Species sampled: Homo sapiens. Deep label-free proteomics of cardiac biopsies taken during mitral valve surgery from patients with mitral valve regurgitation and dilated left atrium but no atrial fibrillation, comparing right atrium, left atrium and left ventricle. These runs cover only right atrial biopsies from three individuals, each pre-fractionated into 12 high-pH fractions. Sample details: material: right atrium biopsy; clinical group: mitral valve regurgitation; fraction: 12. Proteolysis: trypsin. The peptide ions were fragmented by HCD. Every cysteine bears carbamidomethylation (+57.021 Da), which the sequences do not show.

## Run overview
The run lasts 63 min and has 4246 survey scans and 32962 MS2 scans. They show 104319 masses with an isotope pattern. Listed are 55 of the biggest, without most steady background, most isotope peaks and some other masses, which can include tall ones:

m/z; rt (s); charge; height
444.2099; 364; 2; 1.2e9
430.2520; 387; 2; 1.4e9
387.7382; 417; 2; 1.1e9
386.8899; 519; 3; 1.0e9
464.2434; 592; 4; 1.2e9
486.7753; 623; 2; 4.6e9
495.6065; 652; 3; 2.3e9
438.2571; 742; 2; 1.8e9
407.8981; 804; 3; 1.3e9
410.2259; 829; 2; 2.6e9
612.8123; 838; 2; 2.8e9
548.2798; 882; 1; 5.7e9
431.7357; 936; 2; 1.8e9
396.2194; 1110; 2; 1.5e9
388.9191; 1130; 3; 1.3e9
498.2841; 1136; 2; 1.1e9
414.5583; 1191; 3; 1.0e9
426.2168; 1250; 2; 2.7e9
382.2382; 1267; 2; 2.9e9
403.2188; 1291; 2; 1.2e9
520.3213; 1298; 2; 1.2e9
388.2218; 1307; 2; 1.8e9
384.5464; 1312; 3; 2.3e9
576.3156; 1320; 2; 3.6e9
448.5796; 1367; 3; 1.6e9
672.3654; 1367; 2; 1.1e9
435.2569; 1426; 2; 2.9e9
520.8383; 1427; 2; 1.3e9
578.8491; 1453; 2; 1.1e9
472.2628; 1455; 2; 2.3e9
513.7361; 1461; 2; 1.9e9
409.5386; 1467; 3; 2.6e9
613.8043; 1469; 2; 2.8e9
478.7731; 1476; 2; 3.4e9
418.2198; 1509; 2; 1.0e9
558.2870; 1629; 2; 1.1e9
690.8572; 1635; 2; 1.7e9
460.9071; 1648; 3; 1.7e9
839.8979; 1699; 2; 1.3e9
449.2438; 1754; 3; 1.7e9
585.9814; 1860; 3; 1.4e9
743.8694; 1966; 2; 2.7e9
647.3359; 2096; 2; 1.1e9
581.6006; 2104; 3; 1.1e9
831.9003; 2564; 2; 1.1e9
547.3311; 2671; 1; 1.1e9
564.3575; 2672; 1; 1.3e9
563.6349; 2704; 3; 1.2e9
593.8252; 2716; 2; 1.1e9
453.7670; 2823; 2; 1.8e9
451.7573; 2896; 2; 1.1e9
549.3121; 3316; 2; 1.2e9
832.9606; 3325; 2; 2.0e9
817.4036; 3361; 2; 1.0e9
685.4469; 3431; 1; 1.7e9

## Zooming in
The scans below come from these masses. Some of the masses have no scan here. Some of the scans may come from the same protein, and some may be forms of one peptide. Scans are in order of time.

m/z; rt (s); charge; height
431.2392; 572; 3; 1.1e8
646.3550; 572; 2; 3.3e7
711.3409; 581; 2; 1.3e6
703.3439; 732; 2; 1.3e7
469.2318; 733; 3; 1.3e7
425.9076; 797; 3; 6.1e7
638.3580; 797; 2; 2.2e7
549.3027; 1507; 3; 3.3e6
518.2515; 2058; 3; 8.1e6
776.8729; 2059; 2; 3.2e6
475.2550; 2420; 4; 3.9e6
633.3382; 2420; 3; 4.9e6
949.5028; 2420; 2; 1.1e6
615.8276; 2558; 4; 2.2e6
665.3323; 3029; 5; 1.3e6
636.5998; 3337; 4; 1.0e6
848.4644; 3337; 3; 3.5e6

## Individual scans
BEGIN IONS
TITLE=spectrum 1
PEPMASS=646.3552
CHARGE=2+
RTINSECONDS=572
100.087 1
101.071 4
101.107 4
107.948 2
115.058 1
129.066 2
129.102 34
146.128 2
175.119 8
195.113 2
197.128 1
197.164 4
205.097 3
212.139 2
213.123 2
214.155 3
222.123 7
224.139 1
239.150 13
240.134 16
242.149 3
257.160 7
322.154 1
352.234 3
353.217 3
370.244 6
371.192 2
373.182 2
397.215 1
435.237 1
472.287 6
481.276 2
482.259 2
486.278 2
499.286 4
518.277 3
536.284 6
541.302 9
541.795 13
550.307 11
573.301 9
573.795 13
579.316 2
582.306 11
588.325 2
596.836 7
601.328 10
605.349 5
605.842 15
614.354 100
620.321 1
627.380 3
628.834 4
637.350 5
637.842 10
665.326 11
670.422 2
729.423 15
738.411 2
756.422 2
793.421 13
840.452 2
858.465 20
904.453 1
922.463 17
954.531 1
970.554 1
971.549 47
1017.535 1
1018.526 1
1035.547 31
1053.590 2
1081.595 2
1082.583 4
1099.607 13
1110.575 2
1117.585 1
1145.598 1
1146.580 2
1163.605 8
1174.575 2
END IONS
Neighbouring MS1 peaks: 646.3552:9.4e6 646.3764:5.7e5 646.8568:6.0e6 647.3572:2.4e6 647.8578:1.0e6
Peak labels:
y1 +R 175.119
y2 +M(ox) 322.154
y3 +L 435.237
y4 +T 536.284
y5 +E 665.326
y6 +K 793.421
y6++ 397.215
y7 +E 922.463
y8 +L 1035.547
y8++ 518.277
y9 +Q 1163.605
y9++ 582.306
b2 +KQ 257.160
b3 +L 370.244
b4 +E 499.286
b5 +K 627.380
b6 +E 756.422
b8 +TL 970.554
b9 +M(ox) 1117.585
y4-CH4SO 472.287
y5-CH4SO 601.328
y6-CH4SO 729.423
y7-CH4SO 858.465
y7-H2O 904.453
y8-CH4SO 971.549
y8-H2O 1017.535
y8-NH3 1018.526
y8-CH4SO++ 486.278
y9-CH4SO 1099.607
y9-H2O 1145.598
y9-NH3 1146.580
y9-CH4SO++ 550.307
y9-H2O++ 573.301
y9-NH3++ 573.795
b2-H2O 239.150
b2-NH3 240.134
b3-H2O 352.234
b3-NH3 353.217
b4-H2O 481.276
b4-NH3 482.259
b6-H2O 738.411
b9-CH4SO 1053.590
a1 101.107
precursor-CH4SO++ 614.354
precursor-H2O++ 637.350
precursor-NH3++ 637.842
internal-QLE 371.192
immonium Q 101.071
Sequence: KQLEKETLM(ox)R
Probability: 99%
Lower-ranked matches: n/a

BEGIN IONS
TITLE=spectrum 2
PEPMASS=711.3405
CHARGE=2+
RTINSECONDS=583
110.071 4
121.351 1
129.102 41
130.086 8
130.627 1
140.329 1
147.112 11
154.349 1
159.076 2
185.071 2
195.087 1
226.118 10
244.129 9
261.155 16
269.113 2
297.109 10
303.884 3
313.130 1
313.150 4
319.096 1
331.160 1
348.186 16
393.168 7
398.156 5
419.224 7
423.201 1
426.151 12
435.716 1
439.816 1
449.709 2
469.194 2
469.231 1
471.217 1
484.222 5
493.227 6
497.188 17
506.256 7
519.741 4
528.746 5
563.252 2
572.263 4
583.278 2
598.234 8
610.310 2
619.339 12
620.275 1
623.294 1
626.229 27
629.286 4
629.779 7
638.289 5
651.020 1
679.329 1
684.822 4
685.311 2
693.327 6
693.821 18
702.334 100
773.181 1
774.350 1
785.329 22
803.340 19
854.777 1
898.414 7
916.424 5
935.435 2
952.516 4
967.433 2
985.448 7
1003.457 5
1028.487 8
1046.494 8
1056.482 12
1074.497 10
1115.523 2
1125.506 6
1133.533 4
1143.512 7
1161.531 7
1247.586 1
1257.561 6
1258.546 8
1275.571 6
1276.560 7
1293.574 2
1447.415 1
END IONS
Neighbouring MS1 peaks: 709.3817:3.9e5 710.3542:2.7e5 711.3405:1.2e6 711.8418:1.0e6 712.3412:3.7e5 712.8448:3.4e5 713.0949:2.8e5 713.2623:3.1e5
Peak labels:
y1 +K 147.112
y2 +N 261.155
y3 +S 348.186
y4 +A 419.224
y5 +S 506.256
y6 +I 619.339
y10 935.435
y12++ +QR 610.310
b7 803.340
b8 +I 916.424
b9 +S 1003.457
b10 +A 1074.497
b11 +S 1161.531
b12 +N 1275.571
b12++ 638.289
y1-H2O 129.102
y1-NH3 130.086
y2-NH3 244.129
y3-NH3 331.160
b2-H2O 313.130
b3-H2O 469.231
b5-H2O 583.278
b7-H2O 785.329
b7-H2O++ 393.168
b8-H2O 898.414
b8-H2O++ 449.709
b9-H2O 985.448
b9-H2O++ 493.227
b10-H2O 1056.482
b10-H2O++ 528.746
b11-H2O 1143.512
b11-H2O++ 572.263
b12-H2O 1257.561
b12-NH3 1258.546
b12-H2O++ 629.286
b12-NH3++ 629.779
a10 1046.494
a11 1133.533
precursor-H2O++ 702.334
internal-SA 159.076
Sequence: W(ox)QRGGSDISASNK
Probability: 90%
Lower-ranked matches: n/a

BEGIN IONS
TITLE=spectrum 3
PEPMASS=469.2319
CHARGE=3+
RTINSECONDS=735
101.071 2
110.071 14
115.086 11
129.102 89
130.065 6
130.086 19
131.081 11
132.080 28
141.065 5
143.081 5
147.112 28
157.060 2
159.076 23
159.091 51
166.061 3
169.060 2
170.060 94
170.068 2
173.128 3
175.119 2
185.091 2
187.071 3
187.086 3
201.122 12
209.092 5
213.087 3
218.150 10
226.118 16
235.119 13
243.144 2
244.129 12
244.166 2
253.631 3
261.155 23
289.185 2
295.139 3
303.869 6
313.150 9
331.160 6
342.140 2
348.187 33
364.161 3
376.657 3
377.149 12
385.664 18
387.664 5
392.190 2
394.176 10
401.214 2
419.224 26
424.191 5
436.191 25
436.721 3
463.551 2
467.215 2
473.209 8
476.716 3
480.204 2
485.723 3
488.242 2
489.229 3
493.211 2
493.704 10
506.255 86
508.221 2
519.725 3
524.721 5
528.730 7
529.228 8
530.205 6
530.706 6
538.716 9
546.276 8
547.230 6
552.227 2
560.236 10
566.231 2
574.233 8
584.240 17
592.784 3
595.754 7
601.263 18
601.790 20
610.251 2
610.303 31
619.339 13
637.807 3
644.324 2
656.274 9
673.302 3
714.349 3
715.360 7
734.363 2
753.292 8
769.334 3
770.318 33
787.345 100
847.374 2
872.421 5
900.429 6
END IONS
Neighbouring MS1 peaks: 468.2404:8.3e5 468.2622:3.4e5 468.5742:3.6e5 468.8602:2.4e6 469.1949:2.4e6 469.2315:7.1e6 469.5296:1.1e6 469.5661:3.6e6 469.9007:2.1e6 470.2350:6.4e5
Compared with scan 2, this peptide measures about 15.99 Da lighter. The peaks in common include that scan's y1, y2, y3, y4, y5, y6 and y12++. Moved by the same mass: that scan's b7 to 787.345, b8 to 900.429.
Peak labels:
y1 +K 147.112
y2 +N 261.155
y2++ 131.081
y3 +S 348.187
y4 +A 419.224
y5 +S 506.255
y5++ 253.631
y6 +I 619.339
y7 +D 734.363
y11++ 546.276
y12++ +Q 610.303
b7 787.345
b7++ 394.176
b8 +I 900.429
y1-H2O 129.102
y1-NH3 130.086
y2-H2O 243.144
y2-NH3 244.129
y3-NH3 331.160
y4-H2O 401.214
y5-H2O 488.242
y5-NH3 489.229
y12-NH3++ 601.790
b7-H2O 769.334
b7-NH3 770.318
b7-NH3++ 385.664
b9-NH3++ 485.723
precursor-NH3+++ 463.551
internal-SA-H2O 141.065
internal-SA 159.076
internal-IS-CO 173.128
internal-IS 201.122
immonium Q 101.071
immonium W 159.091
Sequence: WQRGGSDISASNK
Probability: 99%
Lower-ranked matches: n/a

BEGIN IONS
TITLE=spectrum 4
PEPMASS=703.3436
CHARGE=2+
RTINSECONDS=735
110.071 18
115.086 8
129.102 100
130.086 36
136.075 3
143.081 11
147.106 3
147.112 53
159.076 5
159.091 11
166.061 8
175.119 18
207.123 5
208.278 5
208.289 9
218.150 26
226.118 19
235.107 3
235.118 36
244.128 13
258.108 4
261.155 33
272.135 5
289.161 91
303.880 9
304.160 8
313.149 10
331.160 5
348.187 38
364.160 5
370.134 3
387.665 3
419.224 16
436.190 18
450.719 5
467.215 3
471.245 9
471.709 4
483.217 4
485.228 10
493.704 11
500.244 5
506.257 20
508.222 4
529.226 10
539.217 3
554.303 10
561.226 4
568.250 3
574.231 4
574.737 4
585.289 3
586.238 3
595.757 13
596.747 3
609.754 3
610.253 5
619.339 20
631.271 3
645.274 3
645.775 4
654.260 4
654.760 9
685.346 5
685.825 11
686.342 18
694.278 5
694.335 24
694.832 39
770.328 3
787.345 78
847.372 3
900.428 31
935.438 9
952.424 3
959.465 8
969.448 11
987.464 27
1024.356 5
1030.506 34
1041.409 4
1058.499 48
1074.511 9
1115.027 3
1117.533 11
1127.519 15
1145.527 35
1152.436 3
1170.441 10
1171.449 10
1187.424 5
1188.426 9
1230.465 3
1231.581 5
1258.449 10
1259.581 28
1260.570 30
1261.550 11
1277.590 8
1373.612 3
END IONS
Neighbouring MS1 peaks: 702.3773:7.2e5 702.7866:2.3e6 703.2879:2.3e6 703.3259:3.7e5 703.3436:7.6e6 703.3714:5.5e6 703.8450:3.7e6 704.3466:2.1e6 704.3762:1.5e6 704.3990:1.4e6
Same neutral mass as scan 3, in a different charge state and at about the same time. Recurring here: that scan's b7, b8, y1, y2, y3, y4, y5 and y6.
Peak labels:
y1 +K 147.112
y2 +N 261.155
y3 +S 348.187
y4 +A 419.224
y5 +S 506.257
y6 +I 619.339
y10 935.438
b3 +WQR 471.245
b5 +GG 585.289
b7 +SD 787.345
b8 +I 900.428
b8++ 450.719
b9 +S 987.464
b10 +A 1058.499
b11 +S 1145.527
b12 +N 1259.581
y1-H2O 129.102
y1-NH3 130.086
y2-NH3 244.128
y3-NH3 331.160
y11-NH3 1074.511
b9-H2O 969.448
b9-H2O++ 485.228
b11-H2O 1127.519
a9 959.465
a10 1030.506
a11 1117.533
a12 1231.581
precursor-H2O++ 694.335
precursor-NH3++ 694.832
internal-SA 159.076
immonium W 159.091
Sequence: WQRGGSDISASNK
Probability: 99%
Lower-ranked matches: n/a

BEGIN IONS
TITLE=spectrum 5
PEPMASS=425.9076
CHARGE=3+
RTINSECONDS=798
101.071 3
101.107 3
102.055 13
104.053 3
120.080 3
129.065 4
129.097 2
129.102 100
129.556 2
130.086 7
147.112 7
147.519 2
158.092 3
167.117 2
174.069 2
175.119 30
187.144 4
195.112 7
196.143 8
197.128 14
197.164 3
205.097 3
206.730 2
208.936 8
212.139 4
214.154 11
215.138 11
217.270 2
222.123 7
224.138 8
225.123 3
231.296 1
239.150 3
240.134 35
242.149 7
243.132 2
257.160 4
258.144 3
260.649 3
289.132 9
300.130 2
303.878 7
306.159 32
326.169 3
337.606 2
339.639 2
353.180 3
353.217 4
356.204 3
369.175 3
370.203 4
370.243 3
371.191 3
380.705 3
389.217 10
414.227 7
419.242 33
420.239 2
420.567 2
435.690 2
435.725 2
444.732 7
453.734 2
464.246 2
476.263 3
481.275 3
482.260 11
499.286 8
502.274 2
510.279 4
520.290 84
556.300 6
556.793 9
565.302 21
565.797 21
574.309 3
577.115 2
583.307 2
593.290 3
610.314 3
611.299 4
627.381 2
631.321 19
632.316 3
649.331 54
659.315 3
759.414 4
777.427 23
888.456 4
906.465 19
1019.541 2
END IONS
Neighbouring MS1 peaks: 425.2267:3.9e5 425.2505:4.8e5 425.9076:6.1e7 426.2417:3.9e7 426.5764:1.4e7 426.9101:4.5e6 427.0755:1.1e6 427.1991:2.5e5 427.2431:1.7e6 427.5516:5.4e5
Compared with scan 1, the neutral mass is about 15.99 Da lighter. The peaks in common include scan 1's b2, b3, b4, b5 and y1. Moved by the same mass: scan 1's y2 to 306.159, y3 to 419.242, y4 to 520.290, y5 to 649.331, y6 to 777.427.
Peak labels:
y1 +R 175.119
y2 +M 306.159
y3 +L 419.242
y4 +T 520.290
y4++ 260.649
y5 +E 649.331
y6 +K 777.427
y6++ 389.217
y7 +E 906.465
y7++ 453.734
y8++ +L 510.279
y9++ +Q 574.309
b2 +KQ 257.160
b3 +L 370.243
b4 +E 499.286
b5 +K 627.381
y1-NH3 158.092
y2-NH3 289.132
y4-H2O 502.274
y5-H2O 631.321
y6-H2O 759.414
y6-NH3++ 380.705
y7-H2O 888.456
y7-H2O++ 444.732
y9-H2O++ 565.302
y9-NH3++ 565.797
b2-H2O 239.150
b2-NH3 240.134
b2-H2O++ 120.080
b3-NH3 353.217
b4-H2O 481.275
b4-NH3 482.260
b6-NH3++ 370.203
a1 101.107
internal-TL-CO 187.144
internal-TL-H2O 197.128
internal-QL-CO 214.154
internal-TL 215.138
internal-LE-H2O 225.123
internal-QL 242.149
internal-LE 243.132
internal-EK 258.144
internal-QLE-H2O 353.180
internal-QLE 371.191
immonium Q 101.071
immonium E 102.055
immonium M 104.053
Sequence: KQLEKETLMR
Probability: 99%
Lower-ranked matches: n/a

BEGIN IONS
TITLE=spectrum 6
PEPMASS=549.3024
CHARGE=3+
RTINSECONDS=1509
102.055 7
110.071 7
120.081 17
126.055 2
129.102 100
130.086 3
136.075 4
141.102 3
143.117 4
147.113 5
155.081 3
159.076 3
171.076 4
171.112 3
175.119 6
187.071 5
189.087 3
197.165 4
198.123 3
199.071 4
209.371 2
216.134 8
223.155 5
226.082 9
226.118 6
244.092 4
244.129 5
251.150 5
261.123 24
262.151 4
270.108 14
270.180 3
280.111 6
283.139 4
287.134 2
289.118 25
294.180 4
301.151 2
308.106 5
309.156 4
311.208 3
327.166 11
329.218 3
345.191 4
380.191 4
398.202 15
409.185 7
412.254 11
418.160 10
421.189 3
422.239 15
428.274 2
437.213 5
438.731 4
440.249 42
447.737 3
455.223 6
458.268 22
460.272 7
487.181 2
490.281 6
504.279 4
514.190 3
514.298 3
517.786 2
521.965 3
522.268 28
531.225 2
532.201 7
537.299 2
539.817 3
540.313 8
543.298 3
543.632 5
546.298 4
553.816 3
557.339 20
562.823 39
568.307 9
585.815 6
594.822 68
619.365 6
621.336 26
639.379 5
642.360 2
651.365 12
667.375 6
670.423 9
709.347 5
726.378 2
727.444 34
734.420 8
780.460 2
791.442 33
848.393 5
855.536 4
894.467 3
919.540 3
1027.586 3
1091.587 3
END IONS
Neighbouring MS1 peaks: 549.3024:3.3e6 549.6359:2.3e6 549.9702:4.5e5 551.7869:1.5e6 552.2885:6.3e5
Peak labels:
y1 +R 175.119
y2 +S 262.151
y3 +M(ox) 409.185
y4 +L 522.268
y5 +V 621.336
y6 +L 734.420
y7 +G 791.442
y8 +K 919.540
y8++ 460.272
y9++ +D 517.786
y10 +G 1091.587
y10++ 546.298
y11++ +P 594.822
y12++ +L 651.365
b11++ 562.823
b12++ +L 619.365
y4-CH4SO 458.268
y5-CH4SO 557.339
y6-CH4SO 670.423
y7-CH4SO 727.444
y8-CH4SO 855.536
y8-CH4SO++ 428.274
y10-CH4SO 1027.586
y10-CH4SO++ 514.298
y11-H2O++ 585.815
y12-H2O++ 642.360
b2-H2O 199.071
b3-H2O 327.166
b4-H2O 440.249
b5-H2O 537.299
b7-H2O 709.347
b9-H2O 894.467
b9-H2O++ 447.737
b10-H2O++ 504.279
b11-H2O++ 553.816
a1 102.055
a2 189.087
precursor-H2O+++ 543.298
precursor-NH3+++ 543.632
internal-GL-CO 143.117
internal-PG 155.081
internal-GL 171.112
internal-SK-H2O 198.123
internal-SK 216.134
internal-DK 244.129
internal-PGD 270.108
internal-GLV 270.180
internal-GDK 301.151
internal-SKL-H2O 311.208
internal-SKL 329.218
internal-PGDK 398.202
internal-PGDKG 455.223
internal-PGDKGL 568.307
Sequence: ESKLPGDKGLVLM(ox)SR
Probability: 99%
Lower-ranked matches: n/a

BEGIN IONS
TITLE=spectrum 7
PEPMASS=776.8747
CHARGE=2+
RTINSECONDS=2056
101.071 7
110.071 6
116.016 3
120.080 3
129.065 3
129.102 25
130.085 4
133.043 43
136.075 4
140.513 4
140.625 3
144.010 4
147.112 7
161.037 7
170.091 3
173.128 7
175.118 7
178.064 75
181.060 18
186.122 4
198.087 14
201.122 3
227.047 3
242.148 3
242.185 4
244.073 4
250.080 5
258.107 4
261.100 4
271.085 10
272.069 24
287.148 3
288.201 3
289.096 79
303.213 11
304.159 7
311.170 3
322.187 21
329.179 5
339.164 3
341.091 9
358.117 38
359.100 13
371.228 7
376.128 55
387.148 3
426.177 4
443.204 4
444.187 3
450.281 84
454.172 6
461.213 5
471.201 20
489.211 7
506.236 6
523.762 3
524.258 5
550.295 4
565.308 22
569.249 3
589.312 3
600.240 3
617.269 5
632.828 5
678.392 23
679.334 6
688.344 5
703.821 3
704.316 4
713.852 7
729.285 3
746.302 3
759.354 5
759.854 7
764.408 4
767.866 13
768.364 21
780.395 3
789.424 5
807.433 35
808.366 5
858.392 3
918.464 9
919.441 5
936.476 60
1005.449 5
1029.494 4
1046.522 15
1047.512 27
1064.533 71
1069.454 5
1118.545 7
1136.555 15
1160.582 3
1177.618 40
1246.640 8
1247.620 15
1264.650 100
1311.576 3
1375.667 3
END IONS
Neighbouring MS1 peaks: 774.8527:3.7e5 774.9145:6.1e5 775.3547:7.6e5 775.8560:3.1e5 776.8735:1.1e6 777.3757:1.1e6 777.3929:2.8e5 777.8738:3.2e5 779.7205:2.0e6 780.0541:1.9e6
Peak labels:
y1 +K 147.112
y2 +R 303.213
y3 +F 450.281
y4 +D 565.308
y5 +L 678.392
y6 +E 807.433
y7 +E 936.476
y8 +Q 1064.533
y9 +L 1177.618
y9++ 589.312
y10 +S 1264.650
y10++ 632.828
b2 +CQ 289.096
b3 +S 376.128
b4 +L 489.211
b5 +Q 617.269
b11++ 703.821
y1-H2O 129.102
y1-NH3 130.085
y6-H2O 789.424
y7-H2O 918.464
y7-NH3 919.441
y8-H2O 1046.522
y8-NH3 1047.512
y8-H2O++ 523.762
y8-NH3++ 524.258
y9-NH3 1160.582
y10-H2O 1246.640
y10-NH3 1247.620
y11-NH3++ 688.344
b2-H2O 271.085
b2-NH3 272.069
b3-H2O 358.117
b3-NH3 359.100
b4-H2O 471.201
b5-NH3 600.240
b6-NH3 729.285
a1 133.043
a2 261.100
a4 461.213
precursor-H2O++ 767.866
precursor-NH3++ 768.364
internal-SL-CO 173.128
internal-SL 201.122
internal-LQ 242.148
internal-QE 258.107
internal-QSL-H2O 311.170
internal-QSL 329.179
internal-QEE 387.148
immonium Q 101.071
immonium F 120.080
Sequence: CQSLQEELDFRK
Probability: 99%
Lower-ranked matches: n/a

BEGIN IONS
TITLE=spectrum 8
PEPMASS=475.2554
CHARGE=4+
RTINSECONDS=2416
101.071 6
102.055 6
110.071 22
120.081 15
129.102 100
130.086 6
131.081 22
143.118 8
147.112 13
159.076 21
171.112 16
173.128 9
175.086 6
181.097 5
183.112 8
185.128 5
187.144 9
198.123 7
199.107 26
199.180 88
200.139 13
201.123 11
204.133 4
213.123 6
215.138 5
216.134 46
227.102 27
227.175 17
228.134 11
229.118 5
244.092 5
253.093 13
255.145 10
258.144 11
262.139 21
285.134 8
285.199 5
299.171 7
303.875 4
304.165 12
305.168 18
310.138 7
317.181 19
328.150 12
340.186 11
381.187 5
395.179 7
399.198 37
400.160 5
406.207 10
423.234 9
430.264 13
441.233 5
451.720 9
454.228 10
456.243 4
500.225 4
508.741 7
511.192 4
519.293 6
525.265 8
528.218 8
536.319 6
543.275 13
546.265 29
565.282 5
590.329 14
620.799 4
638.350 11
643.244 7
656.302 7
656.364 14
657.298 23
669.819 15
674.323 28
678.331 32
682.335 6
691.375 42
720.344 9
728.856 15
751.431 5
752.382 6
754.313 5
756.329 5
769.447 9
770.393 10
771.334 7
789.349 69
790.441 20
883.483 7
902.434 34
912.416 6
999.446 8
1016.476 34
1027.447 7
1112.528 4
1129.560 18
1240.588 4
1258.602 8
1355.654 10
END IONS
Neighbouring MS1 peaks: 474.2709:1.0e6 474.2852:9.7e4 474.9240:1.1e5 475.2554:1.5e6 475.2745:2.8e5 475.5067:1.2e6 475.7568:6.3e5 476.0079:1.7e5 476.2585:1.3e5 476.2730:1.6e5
Peak labels:
y1 +K 147.112
y2 +D 262.139
y3 +H 399.198
y4 +F 546.265
y5 +Q 674.323
y6 +D 789.349
y6++ 395.179
y7 +L 902.434
y7++ 451.720
y8 +N 1016.476
y8++ 508.741
y9 +L 1129.560
y9++ 565.282
y10 +E 1258.602
y11 +P 1355.654
y11++ 678.331
y12++ +T 728.856
b2 +LL 227.175
b7 769.447
y1-H2O 129.102
y1-NH3 130.086
y3-H2O 381.187
y5-NH3 657.298
y6-H2O 771.334
y8-NH3 999.446
y8-NH3++ 500.225
y9-NH3 1112.528
y10-H2O 1240.588
y10-H2O++ 620.799
y11-NH3++ 669.819
y12-NH3++ 720.344
b7-H2O 751.431
a2 199.180
internal-TP-CO 171.112
internal-LS-CO 173.128
internal-TP-H2O 181.097
internal-LS-H2O 183.112
internal-SK-H2O 198.123
internal-TP 199.107
internal-LN-CO 200.139
internal-LS 201.123
internal-SK 216.134
internal-PE 227.102
internal-LN 228.134
internal-LD 229.118
internal-DQ 244.092
internal-HD 253.093
internal-FH 285.134
internal-SKT-H2O 299.171
internal-TPE-H2O 310.138
internal-SKT 317.181
internal-TPE 328.150
internal-PEL 340.186
internal-FHD 400.160
internal-LSKT 430.264
internal-TPEL 441.233
internal-PELN 454.228
internal-KTPE 456.243
internal-DQFH 528.218
internal-PELNLD 682.335
immonium Q 101.071
immonium E 102.055
immonium H 110.071
immonium F 120.081
Sequence: LLSKTPELNLDQFHDK
Probability: 99%
Lower-ranked matches: n/a

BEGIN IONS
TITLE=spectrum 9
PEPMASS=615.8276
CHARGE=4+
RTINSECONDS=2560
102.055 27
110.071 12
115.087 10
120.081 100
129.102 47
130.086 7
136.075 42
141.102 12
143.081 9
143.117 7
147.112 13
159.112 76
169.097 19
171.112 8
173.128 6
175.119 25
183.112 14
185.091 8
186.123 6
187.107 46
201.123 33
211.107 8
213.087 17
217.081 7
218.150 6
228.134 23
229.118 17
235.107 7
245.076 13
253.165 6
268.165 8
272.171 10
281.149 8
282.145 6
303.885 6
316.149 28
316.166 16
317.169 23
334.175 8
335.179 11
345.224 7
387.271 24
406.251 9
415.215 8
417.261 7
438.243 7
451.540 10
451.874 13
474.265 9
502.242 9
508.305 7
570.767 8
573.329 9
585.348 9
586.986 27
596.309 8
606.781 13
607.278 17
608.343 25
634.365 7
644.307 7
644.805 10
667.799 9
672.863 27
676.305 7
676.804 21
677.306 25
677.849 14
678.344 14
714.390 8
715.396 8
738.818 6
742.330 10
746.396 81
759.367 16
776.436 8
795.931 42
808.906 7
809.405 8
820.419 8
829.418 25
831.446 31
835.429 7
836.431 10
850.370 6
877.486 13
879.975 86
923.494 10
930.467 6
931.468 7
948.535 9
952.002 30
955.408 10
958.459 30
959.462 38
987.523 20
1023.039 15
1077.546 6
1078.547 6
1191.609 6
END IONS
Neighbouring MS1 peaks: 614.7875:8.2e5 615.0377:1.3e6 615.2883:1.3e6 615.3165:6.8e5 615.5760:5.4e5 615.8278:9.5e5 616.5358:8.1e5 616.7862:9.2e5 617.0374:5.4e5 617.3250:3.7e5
Peak labels:
y1 +R 175.119
y9++ 508.305
y11++ +AE 608.343
y12++ +E 672.863
y13++ +F 746.396
y14++ +V 795.931
y15++ +A 831.446
y16++ +P 879.975
y16+++ 586.986
y17++ +S 923.494
y18++ +G 952.002
y19++ +A 987.523
y20++ +A 1023.039
b2 +SV 187.107
b3 +E 316.149
b4 +V 415.215
b2-H2O 169.097
a2 159.112
internal-AA-CO 115.087
internal-AA 143.081
internal-VA-CO 143.117
internal-VA 171.112
internal-SP 185.091
internal-VE-CO 201.123
internal-VE-H2O 211.107
internal-AGV 228.134
internal-VE 229.118
internal-PAV 268.165
immonium E 102.055
immonium F 120.081
Sequence: SVEVAAGSPAVFEAETERAGVKVR picked at isotope +1
Probability: 99%
Lower-ranked matches: n/a

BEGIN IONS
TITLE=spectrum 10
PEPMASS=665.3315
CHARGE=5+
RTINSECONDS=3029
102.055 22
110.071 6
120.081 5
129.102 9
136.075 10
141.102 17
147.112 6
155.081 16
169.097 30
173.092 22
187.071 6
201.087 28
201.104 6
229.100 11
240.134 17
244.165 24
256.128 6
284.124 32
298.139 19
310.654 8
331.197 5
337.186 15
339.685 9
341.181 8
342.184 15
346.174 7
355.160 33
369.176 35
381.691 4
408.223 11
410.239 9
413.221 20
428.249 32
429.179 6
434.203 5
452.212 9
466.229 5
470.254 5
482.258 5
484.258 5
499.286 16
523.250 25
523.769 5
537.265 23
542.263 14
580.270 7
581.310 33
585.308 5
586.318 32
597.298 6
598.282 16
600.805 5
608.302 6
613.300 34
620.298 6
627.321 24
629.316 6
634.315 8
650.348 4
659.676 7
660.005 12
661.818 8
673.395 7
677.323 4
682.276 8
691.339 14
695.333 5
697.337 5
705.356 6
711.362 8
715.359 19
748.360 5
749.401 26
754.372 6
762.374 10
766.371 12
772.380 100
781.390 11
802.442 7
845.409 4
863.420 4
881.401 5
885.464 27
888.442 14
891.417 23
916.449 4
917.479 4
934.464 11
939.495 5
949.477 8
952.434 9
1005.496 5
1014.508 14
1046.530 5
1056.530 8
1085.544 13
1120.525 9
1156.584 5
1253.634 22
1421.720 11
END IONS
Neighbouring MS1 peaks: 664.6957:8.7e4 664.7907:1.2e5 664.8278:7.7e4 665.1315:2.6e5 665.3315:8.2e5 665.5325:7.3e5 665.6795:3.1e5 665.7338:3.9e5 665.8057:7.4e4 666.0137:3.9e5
Peak labels:
y1 +K 147.112
y2 +P 244.165
y3 +S 331.197
y4 +P 428.249
y5 +A 499.286
y6 +S 586.318
y7 +E 715.359
y8 +G 772.380
y9 +L 885.464
y10 +E 1014.508
y11 +A 1085.544
y12 +A 1156.584
y13 +P 1253.634
y13++ 627.321
y15 +PA 1421.720
y15++ 711.362
y19++ 888.442
b2 +AE 201.087
b3 +P 298.139
b4 +M 429.179
b5 +L 542.263
b6 +A 613.300
b8 +PA 781.390
b10 +PA 949.477
b11 +P 1046.530
y1-H2O 129.102
y4-H2O 410.239
y5-NH3 482.258
y8-H2O 754.372
a2 173.092
a6 585.308
internal-AP-CO 141.102
internal-PG 155.081
internal-AP 169.097
internal-GE 187.071
internal-PM-CO 201.104
internal-PM 229.100
internal-APA 240.134
internal-SAP 256.128
internal-PGE 284.124
internal-APAP 337.186
internal-PML 342.184
internal-APGE 355.160
internal-APAE 369.176
internal-PAPAA 408.223
internal-PMLA 413.221
internal-PGEAP 452.212
internal-PAPAE 466.229
internal-PGEAPA 523.250
internal-PAPAEA 537.265
internal-PMLAPA 581.310
immonium E 102.055
Sequence: AEPMLAPAPAPAEATGAPGEAPAPAAELGESAPSPK picked at isotope +1
Probability: 99%
Lower-ranked matches: n/a

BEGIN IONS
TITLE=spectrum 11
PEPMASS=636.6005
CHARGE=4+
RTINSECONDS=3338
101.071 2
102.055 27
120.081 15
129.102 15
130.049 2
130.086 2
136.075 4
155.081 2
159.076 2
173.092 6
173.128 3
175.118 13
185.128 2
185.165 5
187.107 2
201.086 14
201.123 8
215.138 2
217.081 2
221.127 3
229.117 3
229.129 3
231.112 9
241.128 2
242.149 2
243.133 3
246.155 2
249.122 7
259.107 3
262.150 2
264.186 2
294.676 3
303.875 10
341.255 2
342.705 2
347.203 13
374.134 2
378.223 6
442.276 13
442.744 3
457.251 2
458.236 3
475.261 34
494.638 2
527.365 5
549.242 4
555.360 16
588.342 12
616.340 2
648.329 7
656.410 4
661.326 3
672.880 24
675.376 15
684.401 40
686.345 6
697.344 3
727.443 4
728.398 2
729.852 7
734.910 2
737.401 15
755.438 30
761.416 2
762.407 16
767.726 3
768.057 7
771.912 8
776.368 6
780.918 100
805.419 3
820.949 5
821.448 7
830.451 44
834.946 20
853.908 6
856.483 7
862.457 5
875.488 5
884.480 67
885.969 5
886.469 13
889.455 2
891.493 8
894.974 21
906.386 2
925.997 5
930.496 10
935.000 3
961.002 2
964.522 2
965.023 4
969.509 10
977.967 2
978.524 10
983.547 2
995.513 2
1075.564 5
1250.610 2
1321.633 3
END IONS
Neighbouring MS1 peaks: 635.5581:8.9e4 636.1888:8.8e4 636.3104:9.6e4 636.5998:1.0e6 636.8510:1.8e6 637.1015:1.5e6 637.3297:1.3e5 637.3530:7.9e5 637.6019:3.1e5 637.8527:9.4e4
Peak labels:
y1 +R 175.118
y2 +A 246.155
y3 +T 347.203
y4 +Q 475.261
y5 +L 588.342
y5++ 294.676
y6 +S 675.376
y7 +S 762.407
y8 +L 875.488
y10 +AE 1075.564
y11++ +R 616.340
y12++ +L 672.880
y13++ +E 737.401
y14++ +S 780.918
y15++ +V 830.451
y16++ +E 894.974
y17++ +A 930.496
b4 442.276
b5 +L 555.360
b6 +E 684.401
b6++ 342.705
b7 +A 755.438
b7++ 378.223
b8 +E 884.480
b8++ 442.744
b9 +V 983.547
b13++ 734.910
b15++ +AE 834.946
b16++ +L 891.493
b17++ +S 935.000
b18++ +S 978.524
y2-NH3 229.129
y4-H2O 457.251
y4-NH3 458.236
y13-H2O++ 728.398
y14-H2O++ 771.912
y15-H2O++ 821.448
y16-H2O++ 885.969
b2-NH3 241.128
b14-H2O++ 761.416
b17-H2O++ 925.997
b18-H2O++ 969.509
a5 527.365
a6 656.410
a7 727.443
a8 856.483
internal-TA-H2O 155.081
internal-TA 173.092
internal-LS-CO 173.128
internal-LA 185.128
internal-VS 187.107
internal-EA 201.086
internal-LS 201.123
internal-LE-CO 215.138
internal-SE 217.081
internal-EV 229.117
internal-LQ 242.149
internal-LE 243.133
immonium Q 101.071
immonium E 102.055
Sequence: TRLALEAEVSELRAELSSLQTAR
Probability: 99%
Lower-ranked matches: n/a

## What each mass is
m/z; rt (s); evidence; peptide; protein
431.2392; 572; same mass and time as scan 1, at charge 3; KQLEKETLM(ox)R; LMNB2
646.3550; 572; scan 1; KQLEKETLM(ox)R; LMNB2
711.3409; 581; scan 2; W(ox)QRGGSDISASNK; MYBPC3
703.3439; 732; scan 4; WQRGGSDISASNK; MYBPC3
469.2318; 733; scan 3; WQRGGSDISASNK; MYBPC3
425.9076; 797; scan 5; KQLEKETLMR; LMNB2
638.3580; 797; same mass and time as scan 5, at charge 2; KQLEKETLMR; LMNB2
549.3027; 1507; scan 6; ESKLPGDKGLVLM(ox)SR; CANX
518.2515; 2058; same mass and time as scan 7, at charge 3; CQSLQEELDFRK; LMNB2
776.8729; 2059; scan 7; CQSLQEELDFRK; LMNB2
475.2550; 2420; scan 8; LLSKTPELNLDQFHDK; CANX
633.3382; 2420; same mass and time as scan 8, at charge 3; LLSKTPELNLDQFHDK; CANX
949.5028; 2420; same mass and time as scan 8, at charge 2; LLSKTPELNLDQFHDK; CANX
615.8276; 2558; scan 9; SVEVAAGSPAVFEAETERAGVKVR picked at isotope +1; MYBPC3
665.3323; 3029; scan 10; AEPMLAPAPAPAEATGAPGEAPAPAAELGESAPSPK picked at isotope +1; MYBPC3
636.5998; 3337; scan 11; TRLALEAEVSELRAELSSLQTAR; MYH14
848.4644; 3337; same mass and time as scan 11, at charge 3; TRLALEAEVSELRAELSSLQTAR; MYH14

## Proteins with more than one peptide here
- Scans 1, 5 and 7: 2 peptides of Lamin-B2 (LMNB2, Q03252). These scans cover residues 196-205 and 212-223 of its 620 residues.
- Scans 2, 3, 4, 9 and 10: 3 peptides of Myosin-binding protein C, cardiac-type (MYBPC3, Q14896). These scans cover residues 18-54 and 100-135 of its 1274 residues.
- Scans 6 and 8: 2 peptides of Calnexin (CANX, P27824). These scans cover residues 111-125 and 167-182 of its 592 residues.